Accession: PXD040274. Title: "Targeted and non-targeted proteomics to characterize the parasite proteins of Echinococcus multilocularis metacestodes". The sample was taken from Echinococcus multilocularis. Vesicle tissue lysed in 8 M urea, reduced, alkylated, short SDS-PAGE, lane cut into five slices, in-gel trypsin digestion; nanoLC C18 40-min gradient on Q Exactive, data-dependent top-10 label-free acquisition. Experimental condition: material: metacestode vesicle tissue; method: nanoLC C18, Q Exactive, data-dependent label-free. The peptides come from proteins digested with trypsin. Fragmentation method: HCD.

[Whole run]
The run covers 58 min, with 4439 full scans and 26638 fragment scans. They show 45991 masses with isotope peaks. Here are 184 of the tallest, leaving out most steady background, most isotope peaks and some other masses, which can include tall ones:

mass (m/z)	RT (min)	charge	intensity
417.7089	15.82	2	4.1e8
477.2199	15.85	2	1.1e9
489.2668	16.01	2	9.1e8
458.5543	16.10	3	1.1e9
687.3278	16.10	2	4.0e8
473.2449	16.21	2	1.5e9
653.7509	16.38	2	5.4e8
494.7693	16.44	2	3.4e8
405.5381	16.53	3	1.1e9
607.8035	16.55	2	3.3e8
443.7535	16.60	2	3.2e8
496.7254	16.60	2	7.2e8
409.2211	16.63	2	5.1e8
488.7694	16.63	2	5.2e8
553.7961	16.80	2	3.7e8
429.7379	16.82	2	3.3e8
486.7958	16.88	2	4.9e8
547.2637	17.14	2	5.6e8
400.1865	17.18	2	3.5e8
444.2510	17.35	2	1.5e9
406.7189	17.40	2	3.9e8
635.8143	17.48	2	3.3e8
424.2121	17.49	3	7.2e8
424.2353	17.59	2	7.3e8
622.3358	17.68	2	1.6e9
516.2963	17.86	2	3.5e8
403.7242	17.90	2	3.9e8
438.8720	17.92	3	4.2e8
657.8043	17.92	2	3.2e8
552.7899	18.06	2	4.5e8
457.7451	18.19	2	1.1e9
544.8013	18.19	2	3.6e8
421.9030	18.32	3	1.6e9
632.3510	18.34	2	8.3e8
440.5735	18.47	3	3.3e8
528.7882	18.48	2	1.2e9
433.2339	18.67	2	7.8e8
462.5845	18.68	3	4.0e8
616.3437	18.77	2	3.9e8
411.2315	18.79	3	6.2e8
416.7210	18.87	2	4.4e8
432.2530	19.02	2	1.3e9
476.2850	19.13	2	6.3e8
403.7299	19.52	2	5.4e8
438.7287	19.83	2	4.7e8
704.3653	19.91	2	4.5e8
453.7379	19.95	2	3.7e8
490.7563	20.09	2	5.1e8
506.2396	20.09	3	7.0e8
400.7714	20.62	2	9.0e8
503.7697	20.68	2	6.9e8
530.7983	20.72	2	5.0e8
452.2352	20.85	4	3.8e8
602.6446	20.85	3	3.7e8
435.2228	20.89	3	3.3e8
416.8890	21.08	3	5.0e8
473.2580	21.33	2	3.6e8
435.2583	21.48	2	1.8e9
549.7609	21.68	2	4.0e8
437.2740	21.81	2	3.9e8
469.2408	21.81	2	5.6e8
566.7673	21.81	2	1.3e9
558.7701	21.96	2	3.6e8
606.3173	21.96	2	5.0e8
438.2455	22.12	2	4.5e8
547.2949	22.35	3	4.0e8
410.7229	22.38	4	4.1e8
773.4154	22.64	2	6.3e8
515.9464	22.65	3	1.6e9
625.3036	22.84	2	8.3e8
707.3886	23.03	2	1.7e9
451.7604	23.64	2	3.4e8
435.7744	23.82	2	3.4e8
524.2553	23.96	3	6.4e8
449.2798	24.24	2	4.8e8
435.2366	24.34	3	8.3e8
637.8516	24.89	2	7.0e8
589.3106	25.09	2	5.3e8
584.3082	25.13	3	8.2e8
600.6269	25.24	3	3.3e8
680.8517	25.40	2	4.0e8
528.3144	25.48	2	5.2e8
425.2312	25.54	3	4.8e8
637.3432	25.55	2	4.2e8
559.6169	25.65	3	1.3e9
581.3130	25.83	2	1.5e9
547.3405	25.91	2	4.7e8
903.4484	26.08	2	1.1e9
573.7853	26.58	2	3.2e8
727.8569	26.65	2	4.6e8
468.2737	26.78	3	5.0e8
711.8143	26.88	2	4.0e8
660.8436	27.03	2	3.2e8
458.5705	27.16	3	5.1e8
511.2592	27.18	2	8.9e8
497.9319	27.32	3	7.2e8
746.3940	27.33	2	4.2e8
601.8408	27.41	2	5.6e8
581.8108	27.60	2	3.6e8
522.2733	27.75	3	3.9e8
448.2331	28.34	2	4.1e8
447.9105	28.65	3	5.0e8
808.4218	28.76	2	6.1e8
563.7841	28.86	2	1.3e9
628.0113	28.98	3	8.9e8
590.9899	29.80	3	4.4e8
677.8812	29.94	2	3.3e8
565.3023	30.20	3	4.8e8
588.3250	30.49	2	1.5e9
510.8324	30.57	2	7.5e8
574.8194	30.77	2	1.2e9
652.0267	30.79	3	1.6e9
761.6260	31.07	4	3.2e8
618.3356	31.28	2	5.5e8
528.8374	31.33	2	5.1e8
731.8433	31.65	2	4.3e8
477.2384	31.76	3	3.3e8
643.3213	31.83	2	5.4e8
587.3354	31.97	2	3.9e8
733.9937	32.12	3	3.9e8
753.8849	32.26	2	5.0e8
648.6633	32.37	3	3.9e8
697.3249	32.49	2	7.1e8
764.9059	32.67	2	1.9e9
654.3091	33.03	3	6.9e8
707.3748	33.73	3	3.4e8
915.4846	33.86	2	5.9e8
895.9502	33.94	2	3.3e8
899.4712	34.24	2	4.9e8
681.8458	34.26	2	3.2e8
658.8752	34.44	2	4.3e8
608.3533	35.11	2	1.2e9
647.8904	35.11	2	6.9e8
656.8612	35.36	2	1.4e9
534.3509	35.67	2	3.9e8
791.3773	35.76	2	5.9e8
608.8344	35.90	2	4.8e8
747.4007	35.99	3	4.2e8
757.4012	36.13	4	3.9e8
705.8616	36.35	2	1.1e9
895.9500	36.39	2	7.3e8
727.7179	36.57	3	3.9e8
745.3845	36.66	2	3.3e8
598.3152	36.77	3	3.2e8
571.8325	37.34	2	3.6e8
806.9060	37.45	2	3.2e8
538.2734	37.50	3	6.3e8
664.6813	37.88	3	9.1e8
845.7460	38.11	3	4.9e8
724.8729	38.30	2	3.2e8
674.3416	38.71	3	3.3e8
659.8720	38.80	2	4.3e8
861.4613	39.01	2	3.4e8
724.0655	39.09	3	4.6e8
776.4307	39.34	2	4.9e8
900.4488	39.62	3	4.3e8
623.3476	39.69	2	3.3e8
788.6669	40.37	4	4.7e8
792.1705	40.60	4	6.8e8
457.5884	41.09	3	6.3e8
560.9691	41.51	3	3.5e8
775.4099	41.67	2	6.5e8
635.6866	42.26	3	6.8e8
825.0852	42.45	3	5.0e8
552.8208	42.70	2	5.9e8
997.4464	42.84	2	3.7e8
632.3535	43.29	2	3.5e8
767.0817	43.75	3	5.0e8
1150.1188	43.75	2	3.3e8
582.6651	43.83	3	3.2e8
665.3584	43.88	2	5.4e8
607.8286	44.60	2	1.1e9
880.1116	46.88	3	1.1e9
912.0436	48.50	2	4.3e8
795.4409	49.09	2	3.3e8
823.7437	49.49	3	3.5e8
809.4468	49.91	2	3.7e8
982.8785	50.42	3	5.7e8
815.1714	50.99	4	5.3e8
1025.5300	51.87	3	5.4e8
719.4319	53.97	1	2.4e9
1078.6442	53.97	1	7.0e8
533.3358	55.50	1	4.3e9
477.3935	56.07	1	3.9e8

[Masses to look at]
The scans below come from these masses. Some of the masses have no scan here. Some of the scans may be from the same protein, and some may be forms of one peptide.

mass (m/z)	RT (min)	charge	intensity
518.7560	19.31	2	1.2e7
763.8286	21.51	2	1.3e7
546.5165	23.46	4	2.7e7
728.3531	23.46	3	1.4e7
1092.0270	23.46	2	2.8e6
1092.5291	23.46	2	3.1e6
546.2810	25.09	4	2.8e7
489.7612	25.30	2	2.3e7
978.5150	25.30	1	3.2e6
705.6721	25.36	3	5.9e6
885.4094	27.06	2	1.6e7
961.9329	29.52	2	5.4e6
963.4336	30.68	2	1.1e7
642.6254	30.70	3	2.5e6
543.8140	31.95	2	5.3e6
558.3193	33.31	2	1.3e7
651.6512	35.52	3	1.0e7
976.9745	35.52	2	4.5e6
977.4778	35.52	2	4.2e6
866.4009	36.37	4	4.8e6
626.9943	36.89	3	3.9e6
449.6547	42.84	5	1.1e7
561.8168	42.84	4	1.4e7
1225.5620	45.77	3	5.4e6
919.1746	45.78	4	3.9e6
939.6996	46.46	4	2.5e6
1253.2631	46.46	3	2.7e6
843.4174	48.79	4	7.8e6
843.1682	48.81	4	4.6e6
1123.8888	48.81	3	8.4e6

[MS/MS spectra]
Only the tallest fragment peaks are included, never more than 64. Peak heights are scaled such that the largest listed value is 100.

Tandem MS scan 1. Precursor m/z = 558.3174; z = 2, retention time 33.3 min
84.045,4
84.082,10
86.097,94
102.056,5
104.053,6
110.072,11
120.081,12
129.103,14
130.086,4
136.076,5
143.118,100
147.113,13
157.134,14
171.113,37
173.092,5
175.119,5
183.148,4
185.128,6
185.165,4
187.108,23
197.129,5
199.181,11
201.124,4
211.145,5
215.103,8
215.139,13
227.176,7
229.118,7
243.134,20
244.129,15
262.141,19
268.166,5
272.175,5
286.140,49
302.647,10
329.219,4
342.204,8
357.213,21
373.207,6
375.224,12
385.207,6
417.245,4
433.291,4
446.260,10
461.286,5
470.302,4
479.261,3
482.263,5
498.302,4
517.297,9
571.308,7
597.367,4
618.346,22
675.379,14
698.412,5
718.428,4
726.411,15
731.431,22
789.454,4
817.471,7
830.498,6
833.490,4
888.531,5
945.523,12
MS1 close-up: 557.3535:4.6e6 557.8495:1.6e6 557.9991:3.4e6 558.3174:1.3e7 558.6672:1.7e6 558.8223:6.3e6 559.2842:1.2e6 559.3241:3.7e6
What each peak is: y(1) +K 147.113 | y(2) +D 262.141 | y(3) +I 375.224 | y(4) +A 446.260 | y(5) +A 517.297 | y(6) +T 618.346 | y(7) +I 731.431 | y(8) +V 830.498 | y(9) +D 945.523 | b(2) +GI 171.113 | b(3) +D 286.140 | b(4) +V 385.207 | y(1)-H2O 129.103 | y(1)-NH3 130.086 | y(2)-H2O 244.129 | y(3)-H2O 357.213 | a(2) 143.118 | internal AI-CO 157.134 | internal TA 173.092 | internal AI 185.128 | internal DV-CO 187.108 | internal IT-H2O 197.129 | internal ID-CO 201.124 | internal DV 215.103 | internal IT 215.139 | internal ID 229.118 | immonium K-NH3 84.082 | immonium L/I 86.097
Assignment: GIDVITAAIDK
ID confidence: 99%
From: Glutamine synthetase (EmuJ_000959900, A0A068YI65)
Probably co-isolated: LREVVELPLLHPEK (3+), giving y(3) 373.207 | b(4) 498.302 | b(6) 726.411 | y(7) 833.490

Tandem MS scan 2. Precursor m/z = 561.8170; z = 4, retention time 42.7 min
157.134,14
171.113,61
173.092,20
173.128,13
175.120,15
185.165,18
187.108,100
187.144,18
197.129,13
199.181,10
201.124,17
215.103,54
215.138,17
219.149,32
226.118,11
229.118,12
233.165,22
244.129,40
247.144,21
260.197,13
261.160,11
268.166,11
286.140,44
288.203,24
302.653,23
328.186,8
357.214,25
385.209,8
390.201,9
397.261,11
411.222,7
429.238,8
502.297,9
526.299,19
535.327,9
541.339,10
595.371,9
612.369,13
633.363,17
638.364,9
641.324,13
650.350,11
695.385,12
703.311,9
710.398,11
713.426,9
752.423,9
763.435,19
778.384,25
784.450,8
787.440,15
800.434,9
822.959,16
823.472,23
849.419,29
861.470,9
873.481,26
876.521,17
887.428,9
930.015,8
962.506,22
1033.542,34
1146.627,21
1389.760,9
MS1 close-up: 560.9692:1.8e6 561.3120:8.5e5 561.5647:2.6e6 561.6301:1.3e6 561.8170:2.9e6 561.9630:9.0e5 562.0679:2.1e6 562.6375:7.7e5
What each peak is: y(2) +IK 260.197 | y(3) +H 397.261 | y(4) +E 526.299 | y(5) +D 641.324 | y(6) +H 778.384 | y(7) +A 849.419 | y(8) +L 962.506 | y(9) +A 1033.542 | y(10) +L 1146.627 | y(12) +DK 1389.760 | y(12)(2+) 695.385 | y(14)(2+) +AI 787.440 | y(15)(2+) +A 822.959 | y(16)(2+) +T 873.481 | y(17)(2+) +I 930.015 | b(2) +GI 171.113 | b(3) +D 286.140 | b(4) +V 385.209 | a(4) 357.214 | internal TAA-H2O 226.118 | internal TAA 244.129 | internal IDV 328.186 | internal DVIT 429.238
Assignment: GIDVITAAIDKLALAHDEHIK picked at isotope +1
ID confidence: 99%
From: Glutamine synthetase (EmuJ_000959900, A0A068YI65)

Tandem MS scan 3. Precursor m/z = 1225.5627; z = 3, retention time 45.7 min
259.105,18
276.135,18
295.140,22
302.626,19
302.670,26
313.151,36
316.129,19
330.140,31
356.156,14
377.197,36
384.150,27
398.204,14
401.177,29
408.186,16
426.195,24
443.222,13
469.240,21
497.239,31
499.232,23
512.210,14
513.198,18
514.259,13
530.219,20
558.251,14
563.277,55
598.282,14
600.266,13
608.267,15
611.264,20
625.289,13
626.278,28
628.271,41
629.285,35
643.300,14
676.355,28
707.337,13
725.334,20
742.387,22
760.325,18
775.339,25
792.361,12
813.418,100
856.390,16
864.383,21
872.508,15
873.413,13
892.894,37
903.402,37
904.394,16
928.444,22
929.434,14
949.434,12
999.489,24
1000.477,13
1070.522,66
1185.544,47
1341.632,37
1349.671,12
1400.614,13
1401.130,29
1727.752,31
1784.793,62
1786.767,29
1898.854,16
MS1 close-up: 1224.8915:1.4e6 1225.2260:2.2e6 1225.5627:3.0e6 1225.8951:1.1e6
What each peak is: y(3) +MAR 377.197 | y(4) +W 563.277 | y(5) +L 676.355 | y(6) +H 813.418 | y(7) +D 928.444 | y(8) +A 999.489 | y(9) +A 1070.522 | y(12) +GVD 1341.632 | y(15) +PC(cam)E 1727.752 | y(15)(2+) 864.383 | y(16) +G 1784.793 | y(16)(2+) 892.894 | y(17)(2+) +I 949.434 | y(24)(2+) 1400.614 | b(5) 443.222 | b(6) +A 514.259 | b(7) +E 643.300 | b(8) +V 742.387 | b(9) +M 873.413 | b(12) +PSQ 1185.544 | b(5)-NH3 426.195 | b(6)-NH3 497.239 | b(7)-H2O 625.289 | b(7)-NH3 626.278 | b(8)-NH3 725.334 | b(9)-NH3 856.390 | internal GSN 259.105 | internal FQ 276.135 | internal PSQ-H2O 295.140 | internal PSQ 313.151 | internal WE 316.129 | internal AGSN 330.140 | internal PSQW 499.232 | internal PSQWE 628.271 | internal PSQWEF 775.339
Assignment: IAGSNAEVMPSQWEFQIGPC(cam)EGVDAADHLWMAR picked at isotope +2
ID confidence: 95%
From: Glutamine synthetase (EmuJ_000959900, A0A068YI65)

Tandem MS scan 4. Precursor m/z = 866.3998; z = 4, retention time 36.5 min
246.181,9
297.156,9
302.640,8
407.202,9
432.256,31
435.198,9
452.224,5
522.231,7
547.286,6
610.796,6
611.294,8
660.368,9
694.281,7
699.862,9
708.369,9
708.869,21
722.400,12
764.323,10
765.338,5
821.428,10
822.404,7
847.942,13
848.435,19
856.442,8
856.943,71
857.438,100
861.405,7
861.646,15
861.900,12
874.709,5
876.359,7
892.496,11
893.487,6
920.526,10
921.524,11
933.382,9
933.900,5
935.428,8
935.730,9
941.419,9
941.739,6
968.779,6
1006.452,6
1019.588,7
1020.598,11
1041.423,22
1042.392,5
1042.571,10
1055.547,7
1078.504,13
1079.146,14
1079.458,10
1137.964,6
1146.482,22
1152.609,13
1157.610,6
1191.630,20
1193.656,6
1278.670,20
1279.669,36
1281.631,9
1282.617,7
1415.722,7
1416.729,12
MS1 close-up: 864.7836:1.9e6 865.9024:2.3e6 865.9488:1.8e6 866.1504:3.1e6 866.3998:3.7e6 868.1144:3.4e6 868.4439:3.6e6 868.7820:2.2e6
What each peak is: y(2) +VK 246.181 | y(6) 722.400 | y(8) +AV 892.496 | y(9) +Y 1055.547 | y(10) +P 1152.609 | y(26)(3+) 1006.452 | y(28)(3+) +SE 1078.504 | b(3)-H2O 297.156 | b(20)-NH3(2+) 1146.482 | parent-H2O(4+) 861.405 | parent-NH3(4+) 861.646 | parent-NH3(4+)+i 861.900
Assignment: QVSENGC(cam)GYLEDRRPSANC(cam)DPYAVTMMLVK picked at isotope +2
ID confidence: 35%
Other candidates: QVSEN(deam)GC(cam)GYLEDRRPSANC(cam)DPYAVTMMLVK picked at isotope +1 (20%)
From: Glutamine synthetase (EmuJ_000959900, A0A068YI65), if the peptide is right

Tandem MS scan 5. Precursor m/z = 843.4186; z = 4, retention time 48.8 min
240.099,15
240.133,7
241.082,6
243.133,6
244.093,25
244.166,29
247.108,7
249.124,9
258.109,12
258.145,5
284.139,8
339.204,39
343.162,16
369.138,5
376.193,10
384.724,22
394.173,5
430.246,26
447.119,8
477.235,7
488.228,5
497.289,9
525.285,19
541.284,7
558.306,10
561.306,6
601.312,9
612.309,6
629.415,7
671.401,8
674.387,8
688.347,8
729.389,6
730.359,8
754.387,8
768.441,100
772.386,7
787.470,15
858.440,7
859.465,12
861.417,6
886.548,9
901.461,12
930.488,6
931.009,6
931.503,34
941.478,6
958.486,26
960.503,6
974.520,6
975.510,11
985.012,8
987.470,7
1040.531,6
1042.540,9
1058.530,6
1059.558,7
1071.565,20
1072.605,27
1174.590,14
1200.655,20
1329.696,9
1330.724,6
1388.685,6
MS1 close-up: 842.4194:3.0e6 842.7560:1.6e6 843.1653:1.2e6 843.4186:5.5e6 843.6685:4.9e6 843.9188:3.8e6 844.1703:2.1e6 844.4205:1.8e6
What each peak is: y(2) +PK 244.166 | y(3) +W 430.246 | y(4) +Q 558.306 | y(6) +PL 768.441 | y(6)(2+) 384.724 | y(7) +Y 931.503 | y(8) +Q 1059.558 | y(9) +D 1174.590 | y(11) +DV 1388.685 | b(4) 343.162 | b(7) +KPW 754.387 | b(8) +F 901.461 | b(9) +G 958.486 | b(10) +I 1071.565 | b(15)(2+) 861.417 | y(4)-NH3 541.284 | y(8)-NH3 1042.540 | a(9) 930.488 | internal EQ-H2O 240.099 | internal EK-H2O 240.133 | internal IE 243.133 | internal DQ 244.093 | internal TF 249.124 | internal EQ 258.109 | internal EK 258.145 | internal PW 284.139 | internal PLQ 339.204 | internal TFLD 477.235 | internal PWFG 488.228 | internal PLQW 525.285 | internal PWFGI 601.312 | internal PWFGIE 730.359
Assignment: AAAEKPWFGIEQEYTFLDVDQYPLQWPK picked at isotope +1
ID confidence: 99%
From: Glutamine synthetase (EmuJ_000959900, A0A068YI65)

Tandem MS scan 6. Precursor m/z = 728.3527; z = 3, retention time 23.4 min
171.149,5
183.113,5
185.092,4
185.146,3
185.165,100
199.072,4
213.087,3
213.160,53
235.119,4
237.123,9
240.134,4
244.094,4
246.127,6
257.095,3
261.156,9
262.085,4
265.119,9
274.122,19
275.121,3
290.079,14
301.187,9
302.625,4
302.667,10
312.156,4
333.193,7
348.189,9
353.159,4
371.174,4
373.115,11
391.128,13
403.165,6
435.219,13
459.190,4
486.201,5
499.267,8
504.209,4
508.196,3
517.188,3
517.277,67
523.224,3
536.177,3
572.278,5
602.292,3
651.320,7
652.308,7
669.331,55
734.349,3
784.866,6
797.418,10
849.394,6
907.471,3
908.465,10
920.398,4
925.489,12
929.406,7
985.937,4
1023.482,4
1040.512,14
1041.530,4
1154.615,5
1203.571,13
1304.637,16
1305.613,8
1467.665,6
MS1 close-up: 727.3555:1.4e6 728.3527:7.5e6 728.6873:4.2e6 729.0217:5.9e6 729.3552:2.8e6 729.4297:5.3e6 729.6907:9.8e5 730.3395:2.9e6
What each peak is: y(2) +NK 261.156 | y(3) +S 348.189 | y(4) +S 435.219 | y(5) +H 572.278 | y(6) +P 669.331 | y(7) +K 797.418 | y(8) +Q 925.489 | y(9) +D 1040.512 | y(10) +Y 1203.571 | y(10)(2+) 602.292 | y(11) +T 1304.637 | y(12) +Y 1467.665 | y(12)(2+) 734.349 | y(13)(2+) +T 784.866 | y(14)(2+) +E 849.394 | y(15)(2+) +C(cam) 929.406 | y(16)(2+) +L 985.937 | b(2) +LV 213.160 | y(6)-H2O 651.320 | y(6)-NH3 652.308 | y(8)-H2O 907.471 | y(8)-NH3 908.465 | y(9)-NH3 1023.482 | y(15)-H2O(2+) 920.398 | a(2) 185.165 | internal PH 235.119 | internal TY-CO 237.123 | internal DQ 244.094 | internal LC(cam)-CO 246.127 | internal C(cam)E-CO 262.085 | internal TY 265.119 | internal LC(cam) 274.122 | internal C(cam)E 290.079 | internal C(cam)ET-H2O 373.115 | internal C(cam)ET 391.128 | internal LC(cam)E 403.165 | internal LC(cam)ET 504.209 | internal PHSSN 523.224
Assignment: LVLC(cam)ETYTYDQKPHSSNK
ID confidence: 99%
From: Glutamine synthetase (EmuJ_000959900, A0A068YI65)

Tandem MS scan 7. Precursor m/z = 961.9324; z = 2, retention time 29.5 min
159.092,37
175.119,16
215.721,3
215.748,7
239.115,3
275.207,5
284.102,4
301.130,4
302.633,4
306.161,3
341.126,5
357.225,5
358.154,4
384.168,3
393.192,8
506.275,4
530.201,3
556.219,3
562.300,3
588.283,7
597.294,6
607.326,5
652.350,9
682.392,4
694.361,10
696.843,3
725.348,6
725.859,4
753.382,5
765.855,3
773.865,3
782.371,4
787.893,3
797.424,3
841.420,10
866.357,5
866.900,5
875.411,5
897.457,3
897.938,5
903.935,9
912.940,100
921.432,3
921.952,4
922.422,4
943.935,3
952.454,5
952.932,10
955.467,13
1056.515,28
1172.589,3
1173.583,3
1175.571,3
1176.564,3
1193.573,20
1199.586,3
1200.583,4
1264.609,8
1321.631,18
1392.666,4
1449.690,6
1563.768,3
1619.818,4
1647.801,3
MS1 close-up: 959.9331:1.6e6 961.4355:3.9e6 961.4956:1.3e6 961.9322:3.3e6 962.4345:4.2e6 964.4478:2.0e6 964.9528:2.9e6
What each peak is: y(1) +R 175.119 | y(2) +M 306.161 | y(3) +S 393.192 | y(4) +L 506.275 | y(5) +T 607.326 | y(6) +S 694.361 | y(7) +F 841.420 | y(8) +N 955.467 | y(9) +T 1056.515 | y(10) +H 1193.573 | y(10)(2+) 597.294 | y(11) +A 1264.609 | y(12) +G 1321.631 | y(13) +A 1392.666 | y(13)(2+) 696.843 | y(14) +G 1449.690 | y(14)(2+) 725.348 | y(15)(2+) +N 782.371 | y(16)(2+) +W 875.411 | b(5) 530.201 | b(9) 866.357 | y(10)-H2O 1175.571 | y(10)-H2O(2+) 588.283 | y(15)-NH3(2+) 773.865 | y(16)-NH3(2+) 866.900 | b(3)-H2O 341.126 | internal HT 239.115 | internal WN 301.130 | internal WNG 358.154 | immonium W 159.092
Assignment: GDWNGAGAHTNFSTLSMR picked at isotope +1
ID confidence: 99%
From: Glutamine synthetase (EmuJ_000959900, A0A068YI65)

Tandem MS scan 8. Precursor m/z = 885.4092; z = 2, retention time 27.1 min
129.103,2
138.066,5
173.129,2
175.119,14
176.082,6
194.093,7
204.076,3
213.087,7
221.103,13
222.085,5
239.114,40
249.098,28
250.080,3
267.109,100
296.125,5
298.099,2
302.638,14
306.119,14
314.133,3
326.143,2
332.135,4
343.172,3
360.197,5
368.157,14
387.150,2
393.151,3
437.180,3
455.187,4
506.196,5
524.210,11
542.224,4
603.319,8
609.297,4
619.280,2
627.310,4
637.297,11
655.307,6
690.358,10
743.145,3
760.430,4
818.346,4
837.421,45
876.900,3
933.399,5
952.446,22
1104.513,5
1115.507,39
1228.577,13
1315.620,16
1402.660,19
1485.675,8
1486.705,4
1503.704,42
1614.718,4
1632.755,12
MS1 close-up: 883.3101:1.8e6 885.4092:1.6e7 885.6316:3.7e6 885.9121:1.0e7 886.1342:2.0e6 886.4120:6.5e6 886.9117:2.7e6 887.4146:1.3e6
What each peak is: y(1) +R 175.119 | y(3) +AN 360.197 | y(6) +SGV 603.319 | y(7) +S 690.358 | y(8) +F 837.421 | y(9) +D 952.446 | y(10) +Y 1115.507 | y(11) +I 1228.577 | y(12) +S 1315.620 | y(13) +S 1402.660 | y(14) +T 1503.704 | y(15) +E 1632.755 | b(2) +HE 267.109 | b(3) +T 368.157 | b(4) +S 455.187 | b(5) +S 542.224 | b(6) +I 655.307 | b(8) +YD 933.399 | y(3)-NH3 343.172 | y(14)-H2O 1485.675 | y(14)-NH3 1486.705 | y(15)-H2O 1614.718 | b(2)-H2O 249.098 | b(4)-H2O 437.180 | b(5)-H2O 524.210 | b(6)-H2O 637.297 | a(2) 239.114 | a(6) 627.310 | parent-NH3(2+) 876.900
Assignment: HETSSIYDFSSGVANR
ID confidence: 99%
From: Glutamine synthetase (EmuJ_000959900, A0A068YI65)

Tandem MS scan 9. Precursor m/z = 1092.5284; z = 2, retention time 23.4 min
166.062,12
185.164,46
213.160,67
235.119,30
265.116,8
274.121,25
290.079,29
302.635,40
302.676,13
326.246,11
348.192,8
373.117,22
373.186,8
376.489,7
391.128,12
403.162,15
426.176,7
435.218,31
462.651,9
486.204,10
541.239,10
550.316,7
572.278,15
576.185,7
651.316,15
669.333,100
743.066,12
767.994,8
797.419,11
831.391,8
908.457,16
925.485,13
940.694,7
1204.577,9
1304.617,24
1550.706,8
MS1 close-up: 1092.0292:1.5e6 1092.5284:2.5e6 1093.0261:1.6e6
What each peak is: y(3) +SNK 348.192 | y(4) +S 435.218 | y(5) +H 572.278 | y(6) +P 669.333 | y(7) +K 797.419 | y(8) +Q 925.485 | y(11) +TYD 1304.617 | b(2) +LV 213.160 | b(3) +L 326.246 | y(6)-H2O 651.316 | y(8)-NH3 908.457 | y(13)-H2O 1550.706 | a(2) 185.164 | internal PH 235.119 | internal TY 265.116 | internal LC(cam) 274.121 | internal C(cam)E 290.079 | internal C(cam)ET-H2O 373.117 | internal C(cam)ET 391.128 | internal LC(cam)E 403.162 | internal HSSN 426.176
Assignment: LVLC(cam)ETYTYDQKPHSSNK picked at isotope +1
ID confidence: 99%
From: Glutamine synthetase (EmuJ_000959900, A0A068YI65)

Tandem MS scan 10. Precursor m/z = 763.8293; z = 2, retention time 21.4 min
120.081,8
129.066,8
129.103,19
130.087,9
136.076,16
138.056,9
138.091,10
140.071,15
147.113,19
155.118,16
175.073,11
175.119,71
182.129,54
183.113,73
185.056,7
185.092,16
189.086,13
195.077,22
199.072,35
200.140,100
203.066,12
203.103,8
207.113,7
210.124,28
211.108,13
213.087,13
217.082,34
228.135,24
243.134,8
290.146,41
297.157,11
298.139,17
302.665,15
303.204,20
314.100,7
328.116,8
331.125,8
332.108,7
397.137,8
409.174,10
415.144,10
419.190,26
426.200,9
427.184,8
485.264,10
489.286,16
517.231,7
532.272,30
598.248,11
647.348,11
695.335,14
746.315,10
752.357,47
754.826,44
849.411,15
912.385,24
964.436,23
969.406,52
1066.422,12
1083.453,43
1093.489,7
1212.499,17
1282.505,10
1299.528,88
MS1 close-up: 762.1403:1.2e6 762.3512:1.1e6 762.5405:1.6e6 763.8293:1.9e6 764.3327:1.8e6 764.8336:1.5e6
What each peak is: y(1) +R 175.119 | y(2) +D 290.146 | y(3) +E 419.190 | y(4) +L 532.272 | y(5) +Y 695.335 | y(6) +G 752.357 | y(7) +C(cam) 912.385 | y(8) +G 969.406 | y(9) +N 1083.453 | y(10) +E 1212.499 | y(11) +S 1299.528 | b(2) +QV 228.135 | y(9)-NH3 1066.422 | y(11)-NH3 1282.505 | b(2)-H2O 210.124 | b(2)-NH3 211.108 | b(3)-H2O 297.157 | b(3)-NH3 298.139 | b(4)-H2O 426.200 | b(4)-NH3 427.184 | b(6)-NH3 598.248 | a(2) 200.140 | parent-H2O(2+) 754.826 | internal SE-CO 189.086 | internal SE-H2O 199.072 | internal SE 217.082 | internal LE 243.134 | internal SEN 331.125 | immonium Y 136.076
Assignment: QVSENGC(cam)GYLEDR
ID confidence: 99%
From: Glutamine synthetase (EmuJ_000959900, A0A068YI65)
Probably co-isolated: ETDSEDSDSAWGVK (2+), giving y(1) 147.113 | y(3) 303.204 | y(4) 489.286 | y(6) 647.348 | y(8) 849.411 | y(9) 964.436

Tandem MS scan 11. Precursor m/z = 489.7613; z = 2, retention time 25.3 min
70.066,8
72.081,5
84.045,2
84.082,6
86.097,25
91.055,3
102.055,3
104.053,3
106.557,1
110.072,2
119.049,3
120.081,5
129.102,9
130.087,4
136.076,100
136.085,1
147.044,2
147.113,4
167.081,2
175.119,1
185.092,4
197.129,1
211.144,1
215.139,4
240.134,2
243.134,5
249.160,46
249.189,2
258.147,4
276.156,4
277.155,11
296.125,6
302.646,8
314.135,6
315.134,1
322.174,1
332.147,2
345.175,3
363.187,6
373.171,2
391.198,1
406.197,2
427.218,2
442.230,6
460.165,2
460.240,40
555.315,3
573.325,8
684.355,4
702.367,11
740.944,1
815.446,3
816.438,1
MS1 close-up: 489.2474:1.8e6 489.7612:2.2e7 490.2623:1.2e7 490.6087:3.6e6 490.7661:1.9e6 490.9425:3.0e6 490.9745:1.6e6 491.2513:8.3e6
What each peak is: y(1) +K 147.113 | y(2) +E 276.156 | y(3) +S 363.187 | y(4) +P 460.240 | y(5) +L 573.325 | y(6) +E 702.367 | y(7) +L 815.446 | b(2) +YL 277.155 | b(3) +E 406.197 | y(1)-H2O 129.102 | y(1)-NH3 130.087 | y(2)-H2O 258.147 | y(3)-H2O 345.175 | y(4)-H2O 442.230 | y(5)-H2O 555.315 | y(6)-H2O 684.355 | a(2) 249.160 | internal PS-H2O 167.081 | internal PS 185.092 | internal LP 211.144 | internal LE-CO 215.139 | internal LE 243.134 | internal PSE-H2O 296.125 | internal PSE 314.135 | internal ELPS 427.218 | immonium P 70.066 | immonium E-H2O 84.045 | immonium K-NH3 84.082 | immonium L/I 86.097 | immonium E 102.055 | immonium Y 136.076
Assignment: YLELPSEK
ID confidence: 99%
From: Glutamine synthetase (EmuJ_000959900, A0A068YI65)

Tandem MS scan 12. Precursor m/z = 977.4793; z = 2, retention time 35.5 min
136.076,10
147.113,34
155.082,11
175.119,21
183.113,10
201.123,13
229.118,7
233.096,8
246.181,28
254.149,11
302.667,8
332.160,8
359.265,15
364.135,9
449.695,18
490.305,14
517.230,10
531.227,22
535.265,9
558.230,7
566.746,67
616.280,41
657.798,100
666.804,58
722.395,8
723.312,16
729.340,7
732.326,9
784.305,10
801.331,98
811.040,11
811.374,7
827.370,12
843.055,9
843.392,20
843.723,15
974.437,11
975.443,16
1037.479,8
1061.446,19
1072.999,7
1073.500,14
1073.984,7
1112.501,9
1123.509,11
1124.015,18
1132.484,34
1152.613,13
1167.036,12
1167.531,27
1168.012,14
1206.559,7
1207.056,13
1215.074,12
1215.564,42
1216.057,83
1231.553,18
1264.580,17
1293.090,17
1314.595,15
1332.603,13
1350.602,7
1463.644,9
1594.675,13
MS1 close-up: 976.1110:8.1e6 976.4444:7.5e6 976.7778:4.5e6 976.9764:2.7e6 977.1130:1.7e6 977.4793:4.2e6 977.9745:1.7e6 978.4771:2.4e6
What each peak is: y(1) +K 147.113 | y(2) +V 246.181 | y(3) +L 359.265 | y(4) +M 490.305 | y(6) +TM 722.395 | y(10) 1152.613 | b(7) 801.331 | b(8)(2+) +P 449.695 | b(9) +Y 1061.446 | b(9)(2+) 531.227 | b(10) +A 1132.484 | b(10)(2+) 566.746 | b(11) +V 1231.553 | b(11)(2+) 616.280 | b(12) +T 1332.603 | b(12)(2+) 666.804 | b(13) +M 1463.644 | b(13)(2+) 732.326 | b(14) +M 1594.675 | b(7)-NH3 784.305 | b(10)-NH3(2+) 558.230 | b(12)-H2O 1314.595 | b(12)-H2O(2+) 657.798 | b(13)-H2O(2+) 723.312 | internal VT-H2O 183.113 | internal VT 201.123 | internal TM 233.096 | internal PYA 332.160 | internal TMM 364.135 | immonium Y 136.076
Assignment: RPSANC(cam)DPYAVTMMLVK picked at isotope +1
ID confidence: 99%
From: Glutamine synthetase (EmuJ_000959900, A0A068YI65)

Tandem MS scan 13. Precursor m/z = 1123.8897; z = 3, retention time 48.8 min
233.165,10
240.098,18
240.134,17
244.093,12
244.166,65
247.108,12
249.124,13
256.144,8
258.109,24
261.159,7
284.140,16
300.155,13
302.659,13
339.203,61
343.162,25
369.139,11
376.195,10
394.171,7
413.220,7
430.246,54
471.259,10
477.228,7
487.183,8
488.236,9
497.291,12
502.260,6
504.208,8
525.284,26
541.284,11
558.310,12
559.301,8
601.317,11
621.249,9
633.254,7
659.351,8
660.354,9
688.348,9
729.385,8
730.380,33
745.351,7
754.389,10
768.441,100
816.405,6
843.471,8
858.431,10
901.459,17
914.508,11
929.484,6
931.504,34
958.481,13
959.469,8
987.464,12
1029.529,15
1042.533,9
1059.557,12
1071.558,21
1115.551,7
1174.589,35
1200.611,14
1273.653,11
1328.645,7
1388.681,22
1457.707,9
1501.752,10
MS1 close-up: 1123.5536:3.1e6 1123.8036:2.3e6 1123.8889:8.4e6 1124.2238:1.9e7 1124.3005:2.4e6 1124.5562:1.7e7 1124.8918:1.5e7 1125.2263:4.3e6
What each peak is: y(2) +PK 244.166 | y(3) +W 430.246 | y(4) +Q 558.310 | y(6) +PL 768.441 | y(7) +Y 931.504 | y(8) +Q 1059.557 | y(9) +D 1174.589 | y(10) +V 1273.653 | y(11) +D 1388.681 | y(12) +L 1501.752 | b(4) 343.162 | b(5) +K 471.259 | b(7) +PW 754.389 | b(8) +F 901.459 | b(9) +G 958.481 | b(10) +I 1071.558 | b(11) +E 1200.611 | b(13) +QE 1457.707 | y(3)-NH3 413.220 | y(4)-NH3 541.284 | y(8)-NH3 1042.533 | y(13)-NH3(2+) 816.405 | internal FL-CO 233.165 | internal EQ-H2O 240.098 | internal DQ 244.093 | internal TF 249.124 | internal PW-CO 256.144 | internal EQ 258.109 | internal FL 261.159 | internal PW 284.140 | internal GIE 300.155 | internal PLQ 339.203 | internal DQYP 504.208 | internal PLQW 525.284 | internal KPWF 559.301 | internal PWFGI 601.317
Assignment: AAAEKPWFGIEQEYTFLDVDQYPLQWPK
ID confidence: 99%
From: Glutamine synthetase (EmuJ_000959900, A0A068YI65)

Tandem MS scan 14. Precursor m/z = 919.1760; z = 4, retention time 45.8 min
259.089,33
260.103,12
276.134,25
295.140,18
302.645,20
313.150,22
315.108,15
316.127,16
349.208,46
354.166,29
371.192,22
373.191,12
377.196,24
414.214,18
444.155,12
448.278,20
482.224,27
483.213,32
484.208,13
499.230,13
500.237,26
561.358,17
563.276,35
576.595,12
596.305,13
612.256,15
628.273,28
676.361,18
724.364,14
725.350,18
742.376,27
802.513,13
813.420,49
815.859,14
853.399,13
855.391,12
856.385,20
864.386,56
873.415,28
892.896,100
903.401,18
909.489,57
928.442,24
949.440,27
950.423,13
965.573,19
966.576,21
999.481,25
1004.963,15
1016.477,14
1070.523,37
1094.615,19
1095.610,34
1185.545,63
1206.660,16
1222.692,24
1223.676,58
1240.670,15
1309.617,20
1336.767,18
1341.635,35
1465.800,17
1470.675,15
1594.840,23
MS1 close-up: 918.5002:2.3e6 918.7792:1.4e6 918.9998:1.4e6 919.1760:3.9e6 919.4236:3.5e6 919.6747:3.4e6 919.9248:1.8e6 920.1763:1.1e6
What each peak is: y(3) +MAR 377.196 | y(4) +W 563.276 | y(5) +L 676.361 | y(6) +H 813.420 | y(7) +D 928.442 | y(8) +A 999.481 | y(9) +A 1070.523 | y(12) +GVD 1341.635 | y(13) +E 1470.675 | y(14)(2+) +C(cam) 815.859 | y(15)(2+) +P 864.386 | y(15)(3+) 576.595 | y(16)(2+) +G 892.896 | y(17)(2+) +I 949.440 | b(8) 742.376 | b(9) +M 873.415 | b(12) +PSQ 1185.545 | y(18)-NH3(2+) 1004.963 | b(8)-H2O 724.364 | b(8)-NH3 725.350 | b(9)-NH3 856.385 | internal FQ 276.134 | internal PSQ-H2O 295.140 | internal PSQ 313.150 | internal WE 316.127 | internal GPC(cam)E 444.155 | internal PSQW 499.230 | internal PSQWE 628.273 | internal PSQW+i 500.237
Assignment: IAGSNAEVMPSQWEFQIGPC(cam)EGVDAADHLWMAR picked at isotope +1
ID confidence: 98%
From: Glutamine synthetase (EmuJ_000959900, A0A068YI65)

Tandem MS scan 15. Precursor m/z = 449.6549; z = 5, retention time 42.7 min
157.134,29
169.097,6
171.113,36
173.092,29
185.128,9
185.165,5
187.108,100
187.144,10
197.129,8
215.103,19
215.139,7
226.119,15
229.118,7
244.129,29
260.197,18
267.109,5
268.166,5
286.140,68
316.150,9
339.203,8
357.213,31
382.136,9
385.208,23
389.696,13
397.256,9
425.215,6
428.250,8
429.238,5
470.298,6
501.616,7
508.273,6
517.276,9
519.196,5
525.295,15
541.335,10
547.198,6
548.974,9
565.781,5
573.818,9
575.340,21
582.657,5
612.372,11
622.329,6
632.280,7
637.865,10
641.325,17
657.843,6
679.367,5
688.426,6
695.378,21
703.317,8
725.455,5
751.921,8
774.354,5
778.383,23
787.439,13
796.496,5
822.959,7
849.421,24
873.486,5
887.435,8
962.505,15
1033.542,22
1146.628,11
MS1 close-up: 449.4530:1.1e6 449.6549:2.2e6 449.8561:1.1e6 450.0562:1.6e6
What each peak is: y(2) +IK 260.197 | y(3) +H 397.256 | y(5) +DE 641.325 | y(6) +H 778.383 | y(6)(2+) 389.696 | y(7) +A 849.421 | y(7)(2+) 425.215 | y(8) +L 962.505 | y(9) +A 1033.542 | y(9)(2+) 517.276 | y(10) +L 1146.628 | y(10)(2+) 573.818 | y(11)(2+) +K 637.865 | y(12)(2+) +D 695.378 | y(13)(2+) +I 751.921 | y(13)(3+) 501.616 | y(14)(2+) +A 787.439 | y(14)(3+) 525.295 | y(15)(2+) +A 822.959 | y(15)(3+) 548.974 | y(16)(2+) +T 873.486 | y(16)(3+) 582.657 | b(2) +GI 171.113 | b(3) +D 286.140 | b(4) +V 385.208 | y(9)-H2O(2+) 508.273 | a(4) 357.213 | internal AI-CO 157.134 | internal TA 173.092 | internal AI 185.128 | internal DV-CO 187.108 | internal IT-CO 187.144 | internal IT-H2O 197.129 | internal DV 215.103 | internal IT 215.139 | internal ID 229.118 | internal DK 244.129 | internal EH 267.109 | internal HDE 382.136 | internal AIDK 428.250 | internal IDKL 470.298 | internal HDEH 519.196
Assignment: GIDVITAAIDKLALAHDEHIK picked at isotope +1
ID confidence: 99%
From: Glutamine synthetase (EmuJ_000959900, A0A068YI65)

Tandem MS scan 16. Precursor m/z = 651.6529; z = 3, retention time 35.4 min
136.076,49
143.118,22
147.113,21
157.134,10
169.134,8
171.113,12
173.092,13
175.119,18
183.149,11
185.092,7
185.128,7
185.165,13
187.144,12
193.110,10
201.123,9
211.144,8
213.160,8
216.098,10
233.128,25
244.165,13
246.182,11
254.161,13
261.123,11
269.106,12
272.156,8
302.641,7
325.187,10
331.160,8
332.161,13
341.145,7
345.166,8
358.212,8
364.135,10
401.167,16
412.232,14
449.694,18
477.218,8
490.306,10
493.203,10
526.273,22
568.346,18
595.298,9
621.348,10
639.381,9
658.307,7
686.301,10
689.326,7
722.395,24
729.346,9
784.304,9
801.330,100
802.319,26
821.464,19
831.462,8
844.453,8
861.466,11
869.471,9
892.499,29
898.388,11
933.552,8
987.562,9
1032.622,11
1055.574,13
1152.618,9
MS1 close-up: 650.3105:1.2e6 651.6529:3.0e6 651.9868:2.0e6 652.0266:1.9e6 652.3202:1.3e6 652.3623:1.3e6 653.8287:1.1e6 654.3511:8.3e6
What each peak is: y(1) +K 147.113 | y(2) +V 246.182 | y(4) +ML 490.306 | y(5) +M 621.348 | y(6) +T 722.395 | y(7) +V 821.464 | y(8) +A 892.499 | y(9) +Y 1055.574 | y(10) +P 1152.618 | b(2) +RP 254.161 | b(4) +SA 412.232 | b(5) +N 526.273 | b(6) +C(cam) 686.301 | b(7) +D 801.330 | b(7)(2+) 401.167 | b(8) +P 898.388 | b(8)(2+) 449.694 | b(7)-NH3 784.304 | a(6) 658.307 | internal AV-CO 143.118 | internal AV 171.113 | internal PS 185.092 | internal LV-CO 185.165 | internal VT 201.123 | internal LV 213.160 | internal PY-CO 233.128 | internal PY 261.123 | internal PYA 332.161 | internal TMM 364.135 | internal TMML 477.218 | immonium Y 136.076
Assignment: RPSANC(cam)DPYAVTMMLVK
ID confidence: 99%
From: Glutamine synthetase (EmuJ_000959900, A0A068YI65)

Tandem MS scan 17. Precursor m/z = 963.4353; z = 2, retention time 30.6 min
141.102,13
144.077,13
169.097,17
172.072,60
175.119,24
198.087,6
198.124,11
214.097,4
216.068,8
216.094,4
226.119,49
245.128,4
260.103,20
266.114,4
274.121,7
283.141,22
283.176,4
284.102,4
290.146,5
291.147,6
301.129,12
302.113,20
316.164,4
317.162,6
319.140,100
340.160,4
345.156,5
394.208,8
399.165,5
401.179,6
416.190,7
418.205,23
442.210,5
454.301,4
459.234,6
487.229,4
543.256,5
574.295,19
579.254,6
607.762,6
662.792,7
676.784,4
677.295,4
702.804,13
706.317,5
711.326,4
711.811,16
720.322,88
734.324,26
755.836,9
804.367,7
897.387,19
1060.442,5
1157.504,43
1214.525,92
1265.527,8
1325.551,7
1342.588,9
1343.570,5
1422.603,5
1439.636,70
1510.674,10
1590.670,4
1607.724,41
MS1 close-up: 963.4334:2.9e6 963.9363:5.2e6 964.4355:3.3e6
What each peak is: y(1) +R 175.119 | y(2) +D 290.146 | y(4) +GA 418.205 | y(6) +GV 574.295 | y(7) +C(cam) 734.324 | y(8) +Y 897.387 | y(9) +Y 1060.442 | y(10) +P 1157.504 | y(10)(2+) 579.254 | y(11) +G 1214.525 | y(11)(2+) 607.762 | y(12) +Q 1342.588 | y(13) +P 1439.636 | y(13)(2+) 720.322 | y(14) +A 1510.674 | y(14)(2+) 755.836 | y(15) +P 1607.724 | y(15)(2+) 804.367 | b(2) +NG 172.072 | b(3) +F 319.140 | b(4) +P 416.190 | b(5) +A 487.229 | y(4)-NH3 401.179 | y(12)-NH3 1325.551 | y(12)-H2O(2+) 662.792 | y(13)-NH3 1422.603 | y(13)-NH3(2+) 711.811 | b(3)-H2O 301.129 | b(3)-NH3 302.113 | b(4)-NH3 399.165 | a(2) 144.077 | a(3) 291.147 | a(5) 459.234 | internal PA-CO 141.102 | internal PA 169.097 | internal PQ-CO 198.124 | internal PQ 226.119 | internal FP 245.128 | internal PQG 283.141 | internal FPA 316.164 | internal PAPQ 394.208 | internal PQGPY 543.256 | internal PQGPYY 706.317
Assignment: NGFPAPQGPYYC(cam)GVGADR
ID confidence: 99%
From: Glutamine synthetase (EmuJ_000959900, A0A068YI65)

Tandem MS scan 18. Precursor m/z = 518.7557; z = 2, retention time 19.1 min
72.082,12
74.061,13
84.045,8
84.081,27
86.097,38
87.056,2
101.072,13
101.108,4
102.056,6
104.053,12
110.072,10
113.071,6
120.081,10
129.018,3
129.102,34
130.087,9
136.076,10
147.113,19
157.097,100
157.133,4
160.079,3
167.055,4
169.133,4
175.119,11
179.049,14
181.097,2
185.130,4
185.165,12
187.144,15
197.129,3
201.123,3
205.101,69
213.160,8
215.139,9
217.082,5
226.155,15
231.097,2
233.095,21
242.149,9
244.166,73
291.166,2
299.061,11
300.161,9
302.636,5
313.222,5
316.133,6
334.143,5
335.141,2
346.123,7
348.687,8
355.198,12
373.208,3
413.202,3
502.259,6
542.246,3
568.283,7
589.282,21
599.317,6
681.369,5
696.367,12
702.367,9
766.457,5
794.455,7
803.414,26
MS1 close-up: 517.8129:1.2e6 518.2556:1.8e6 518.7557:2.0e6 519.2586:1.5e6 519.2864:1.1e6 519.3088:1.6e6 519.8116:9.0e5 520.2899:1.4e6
What each peak is: y(1) +K 147.113 | y(2) +P 244.166 | y(3) +E 373.208 | y(5) +SE 589.282 | y(6) +L 702.367 | y(7) +T 803.414 | b(2) +TM 233.095 | b(3) +T 334.143 | y(1)-H2O 129.102 | y(1)-NH3 130.087 | y(2)-H2O 226.155 | y(3)-H2O 355.198 | b(3)-H2O 316.133 | a(1) 74.061 | a(2) 205.101 | internal TL-CO 187.144 | internal TL-H2O 197.129 | internal LS 201.123 | internal TL 215.139 | internal SE 217.082 | internal SEE 346.123 | immonium E-H2O 84.045 | immonium K-NH3 84.081 | immonium L/I 86.097 | immonium K 101.108 | immonium E 102.056 | immonium M 104.053
Assignment: TMTLSEEPK picked at isotope +1
ID confidence: 99%
From: Glutamine synthetase (EmuJ_000959900, A0A068YI65)

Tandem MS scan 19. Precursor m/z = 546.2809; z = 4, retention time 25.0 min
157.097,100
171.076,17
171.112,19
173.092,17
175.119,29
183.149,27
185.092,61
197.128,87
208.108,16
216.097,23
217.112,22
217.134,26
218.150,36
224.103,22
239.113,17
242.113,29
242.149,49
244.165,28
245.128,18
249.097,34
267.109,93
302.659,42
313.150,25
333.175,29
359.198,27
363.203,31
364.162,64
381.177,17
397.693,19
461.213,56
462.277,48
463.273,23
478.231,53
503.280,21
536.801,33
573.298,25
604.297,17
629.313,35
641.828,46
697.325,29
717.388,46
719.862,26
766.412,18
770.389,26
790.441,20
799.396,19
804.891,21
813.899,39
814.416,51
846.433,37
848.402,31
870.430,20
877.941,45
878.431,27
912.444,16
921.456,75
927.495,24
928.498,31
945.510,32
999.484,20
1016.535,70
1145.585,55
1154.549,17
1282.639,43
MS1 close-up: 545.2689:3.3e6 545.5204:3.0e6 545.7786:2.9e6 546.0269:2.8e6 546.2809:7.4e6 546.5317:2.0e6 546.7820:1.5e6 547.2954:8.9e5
What each peak is: no ion series assigned
Assignment: unidentified

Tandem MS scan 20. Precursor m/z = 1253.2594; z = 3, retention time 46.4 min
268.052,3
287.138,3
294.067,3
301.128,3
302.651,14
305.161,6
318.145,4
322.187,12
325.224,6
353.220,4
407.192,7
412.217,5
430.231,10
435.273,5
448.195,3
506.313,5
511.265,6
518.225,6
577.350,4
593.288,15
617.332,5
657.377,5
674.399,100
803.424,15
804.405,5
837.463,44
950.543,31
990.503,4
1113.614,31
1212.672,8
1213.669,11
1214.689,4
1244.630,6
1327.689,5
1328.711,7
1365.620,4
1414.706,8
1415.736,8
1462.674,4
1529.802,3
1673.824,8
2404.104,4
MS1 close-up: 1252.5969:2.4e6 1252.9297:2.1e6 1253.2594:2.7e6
What each peak is: y(2) +FR 322.187 | y(3) +I 435.273 | y(4) +A 506.313 | y(5) +A 577.350 | y(6) +P 674.399 | y(7) +Y 837.463 | y(8) +L 950.543 | y(9) +Y 1113.614 | y(10) +V 1212.672 | y(11) +D 1327.689 | y(15) 1673.824 | b(4) 430.231 | b(5) +Y 593.288 | b(7) +PI 803.424 | b(11) 1365.620 | y(2)-NH3 305.161 | y(6)-NH3 657.377 | b(4)-H2O 412.217 | internal TGQ 287.138 | internal WN 301.128 | internal PAAI 353.220 | internal KDY 407.192 | internal WNF 448.195 | internal PIWN 511.265 | y(10)+i 1213.669
Assignment: SVKDYPIWNFDGSSTGQAEGSN(deam)SDVYLYPAAIFR picked at isotope +2
ID confidence: 75%
Other candidates: SVKDYPIWN(deam)FDGSSTGQAEGSNSDVYLYPAAIFR picked at isotope +2 (5%); SVKDYPIWNFDGSSTGQAEGSNSDVYLYPAAIFR picked at isotope +3 (5%)
From: Glutamine synthetase (EmuJ_000959900, A0A068YI65)

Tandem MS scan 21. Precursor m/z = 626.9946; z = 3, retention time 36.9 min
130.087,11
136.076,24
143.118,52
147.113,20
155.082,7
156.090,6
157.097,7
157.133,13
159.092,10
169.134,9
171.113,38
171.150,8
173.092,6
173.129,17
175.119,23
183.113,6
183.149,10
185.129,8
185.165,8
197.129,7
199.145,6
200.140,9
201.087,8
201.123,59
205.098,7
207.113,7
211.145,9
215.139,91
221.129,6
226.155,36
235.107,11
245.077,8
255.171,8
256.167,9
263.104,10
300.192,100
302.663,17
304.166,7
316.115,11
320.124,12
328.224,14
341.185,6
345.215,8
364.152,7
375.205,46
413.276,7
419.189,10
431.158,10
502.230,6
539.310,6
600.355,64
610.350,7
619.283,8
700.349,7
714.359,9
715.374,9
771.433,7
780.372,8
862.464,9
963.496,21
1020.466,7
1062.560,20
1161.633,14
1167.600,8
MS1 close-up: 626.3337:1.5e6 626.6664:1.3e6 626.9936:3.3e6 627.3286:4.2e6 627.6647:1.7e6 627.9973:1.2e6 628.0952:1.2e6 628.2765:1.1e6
What each peak is: y(1) +K 147.113 | y(3) +PM 375.205 | y(5) +PK 600.355 | y(6) +D 715.374 | y(7) +F 862.464 | y(8) +T 963.496 | y(9) +V 1062.560 | y(10) +V 1161.633 | b(2) +VA 171.113 | b(6) 619.283 | y(1)-NH3 130.087 | a(2) 143.118 | internal GVV 256.167 | internal VVT 300.192 | internal FGV 304.166 | internal AED 316.115 | internal DFG 320.124 | internal TFD 364.152 | internal DFGV 419.189
Assignment: VAEDFGVVVTFDPKPMK
ID confidence: 99%
From: Glutamine synthetase (EmuJ_000959900, A0A068YI65)

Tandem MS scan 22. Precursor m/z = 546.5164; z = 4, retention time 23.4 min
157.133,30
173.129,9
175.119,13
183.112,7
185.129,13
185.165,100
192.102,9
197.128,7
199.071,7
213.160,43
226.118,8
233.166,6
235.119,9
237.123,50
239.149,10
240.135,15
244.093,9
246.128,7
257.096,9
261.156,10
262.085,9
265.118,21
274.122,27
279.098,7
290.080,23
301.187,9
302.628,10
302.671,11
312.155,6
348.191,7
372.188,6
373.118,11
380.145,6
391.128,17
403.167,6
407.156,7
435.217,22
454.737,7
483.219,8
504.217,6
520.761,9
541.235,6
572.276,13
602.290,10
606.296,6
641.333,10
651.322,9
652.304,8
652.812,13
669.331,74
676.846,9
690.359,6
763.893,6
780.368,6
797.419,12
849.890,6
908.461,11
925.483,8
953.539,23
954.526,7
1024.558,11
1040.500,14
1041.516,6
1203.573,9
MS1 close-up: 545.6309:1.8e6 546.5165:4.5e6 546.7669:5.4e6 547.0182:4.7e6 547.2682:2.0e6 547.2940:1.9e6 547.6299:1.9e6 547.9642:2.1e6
The same neutral mass as scan 6, in a different charge state and at about the same time. The peaks in common include scan 6's y(4), y(5), y(6), y(7), y(8), y(9), y(10) and y(10)(2+).
What each peak is: y(2) +NK 261.156 | y(3) +S 348.191 | y(4) +S 435.217 | y(5) +H 572.276 | y(6) +P 669.331 | y(7) +K 797.419 | y(8) +Q 925.483 | y(9) +D 1040.500 | y(9)(2+) 520.761 | y(10) +Y 1203.573 | y(10)(2+) 602.290 | y(11)(2+) +T 652.812 | b(2) +LV 213.160 | y(6)-H2O 651.322 | y(6)-NH3 652.304 | y(8)-NH3 908.461 | y(8)-NH3(2+) 454.737 | a(2) 185.165 | internal PH 235.119 | internal TY-CO 237.123 | internal DQ 244.093 | internal LC(cam)-CO 246.128 | internal C(cam)E-CO 262.085 | internal TY 265.118 | internal LC(cam) 274.122 | internal YD 279.098 | internal C(cam)E 290.080 | internal DQK 372.188 | internal C(cam)ET-H2O 373.118 | internal TYD 380.145 | internal C(cam)ET 391.128 | internal LC(cam)E 403.167 | internal YDQ 407.156
Assignment: LVLC(cam)ETYTYDQKPHSSNK
ID confidence: 99%
From: Glutamine synthetase (EmuJ_000959900, A0A068YI65)

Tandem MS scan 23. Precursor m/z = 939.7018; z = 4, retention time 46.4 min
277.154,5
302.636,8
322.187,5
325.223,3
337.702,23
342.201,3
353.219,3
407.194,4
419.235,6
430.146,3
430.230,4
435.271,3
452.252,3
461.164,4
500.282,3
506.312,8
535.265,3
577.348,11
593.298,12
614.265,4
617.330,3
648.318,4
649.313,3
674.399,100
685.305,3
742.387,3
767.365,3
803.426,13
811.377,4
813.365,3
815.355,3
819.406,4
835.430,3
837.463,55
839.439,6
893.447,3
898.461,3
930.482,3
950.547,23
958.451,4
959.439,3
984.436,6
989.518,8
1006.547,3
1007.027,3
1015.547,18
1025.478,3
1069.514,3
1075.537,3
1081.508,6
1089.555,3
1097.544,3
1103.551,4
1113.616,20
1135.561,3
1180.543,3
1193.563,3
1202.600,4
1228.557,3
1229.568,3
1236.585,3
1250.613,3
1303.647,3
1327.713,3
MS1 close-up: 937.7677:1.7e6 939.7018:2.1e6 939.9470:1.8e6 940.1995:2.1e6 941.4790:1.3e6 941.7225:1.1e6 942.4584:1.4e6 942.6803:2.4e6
What each peak is: y(2) +FR 322.187 | y(3) +I 435.271 | y(4) +A 506.312 | y(5) +A 577.348 | y(6) +P 674.399 | y(6)(2+) 337.702 | y(7) +Y 837.463 | y(7)(2+) 419.235 | y(8) +L 950.547 | y(9) +Y 1113.616 | y(11) +DV 1327.713 | b(4) 430.230 | b(5) +Y 593.298 | b(7) +PI 803.426 | b(8) +W 989.518 | b(9) +N 1103.551 | b(10) +F 1250.613 | internal YL 277.154 | internal PAAI 353.219 | internal KDY 407.194
Assignment: SVKDYPIWNFDGSSTGQAEGSNSDVYLYPAAIFR picked at isotope +1
ID confidence: 85%
From: Glutamine synthetase (EmuJ_000959900, A0A068YI65)

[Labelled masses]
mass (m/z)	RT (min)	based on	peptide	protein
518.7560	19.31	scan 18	TMTLSEEPK picked at isotope +1	Glutamine synthetase (A0A068YI65)
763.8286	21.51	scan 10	QVSENGC(cam)GYLEDR	Glutamine synthetase (A0A068YI65)
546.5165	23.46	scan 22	LVLC(cam)ETYTYDQKPHSSNK	Glutamine synthetase (A0A068YI65)
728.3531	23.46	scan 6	LVLC(cam)ETYTYDQKPHSSNK	Glutamine synthetase (A0A068YI65)
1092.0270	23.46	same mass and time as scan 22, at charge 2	LVLC(cam)ETYTYDQKPHSSNK	Glutamine synthetase (A0A068YI65)
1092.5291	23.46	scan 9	LVLC(cam)ETYTYDQKPHSSNK picked at isotope +1	Glutamine synthetase (A0A068YI65)
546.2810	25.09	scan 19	unknown	-
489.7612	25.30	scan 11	YLELPSEK	Glutamine synthetase (A0A068YI65)
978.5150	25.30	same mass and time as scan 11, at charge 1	YLELPSEK	Glutamine synthetase (A0A068YI65)
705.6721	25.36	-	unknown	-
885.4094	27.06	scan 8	HETSSIYDFSSGVANR	Glutamine synthetase (A0A068YI65)
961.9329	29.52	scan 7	GDWNGAGAHTNFSTLSMR picked at isotope +1	Glutamine synthetase (A0A068YI65)
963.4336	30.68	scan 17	NGFPAPQGPYYC(cam)GVGADR	Glutamine synthetase (A0A068YI65)
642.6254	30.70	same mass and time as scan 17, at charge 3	NGFPAPQGPYYC(cam)GVGADR	Glutamine synthetase (A0A068YI65)
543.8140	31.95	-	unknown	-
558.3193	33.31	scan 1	GIDVITAAIDK	Glutamine synthetase (A0A068YI65)
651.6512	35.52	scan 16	RPSANC(cam)DPYAVTMMLVK	Glutamine synthetase (A0A068YI65)
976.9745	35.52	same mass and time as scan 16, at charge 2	RPSANC(cam)DPYAVTMMLVK	Glutamine synthetase (A0A068YI65)
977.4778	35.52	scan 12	RPSANC(cam)DPYAVTMMLVK picked at isotope +1	Glutamine synthetase (A0A068YI65)
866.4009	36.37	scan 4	QVSENGC(cam)GYLEDRRPSANC(cam)DPYAVTMMLVK picked at isotope +2 (only a guess)	Glutamine synthetase (A0A068YI65), if the peptide is right
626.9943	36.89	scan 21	VAEDFGVVVTFDPKPMK	Glutamine synthetase (A0A068YI65)
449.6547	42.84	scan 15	GIDVITAAIDKLALAHDEHIK picked at isotope +1	Glutamine synthetase (A0A068YI65)
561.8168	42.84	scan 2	GIDVITAAIDKLALAHDEHIK picked at isotope +1	Glutamine synthetase (A0A068YI65)
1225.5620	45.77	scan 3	IAGSNAEVMPSQWEFQIGPC(cam)EGVDAADHLWMAR picked at isotope +2	Glutamine synthetase (A0A068YI65)
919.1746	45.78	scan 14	IAGSNAEVMPSQWEFQIGPC(cam)EGVDAADHLWMAR picked at isotope +1	Glutamine synthetase (A0A068YI65)
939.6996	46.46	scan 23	SVKDYPIWNFDGSSTGQAEGSNSDVYLYPAAIFR picked at isotope +1	Glutamine synthetase (A0A068YI65)
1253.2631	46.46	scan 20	SVKDYPIWNFDGSSTGQAEGSN(deam)SDVYLYPAAIFR picked at isotope +2 (uncertain)	Glutamine synthetase (A0A068YI65)
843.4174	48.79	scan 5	AAAEKPWFGIEQEYTFLDVDQYPLQWPK picked at isotope +1	Glutamine synthetase (A0A068YI65)
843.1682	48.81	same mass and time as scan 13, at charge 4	AAAEKPWFGIEQEYTFLDVDQYPLQWPK	Glutamine synthetase (A0A068YI65)
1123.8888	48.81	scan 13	AAAEKPWFGIEQEYTFLDVDQYPLQWPK	Glutamine synthetase (A0A068YI65)

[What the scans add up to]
- Scans 1, 2, 3, 5, 6, 7, 8, 9, 10, 11, 12, 13, 14, 15, 16, 17, 18, 20, 21, 22 and 23: 14 peptides of Glutamine synthetase (EmuJ_000959900, A0A068YI65). These scans cover residues 18-25, 46-88, 98-115, 126-171, 192-224, 230-264, 269-289, 307-322 and 331-360 of its 364 residues. Scan 4 may belong here too.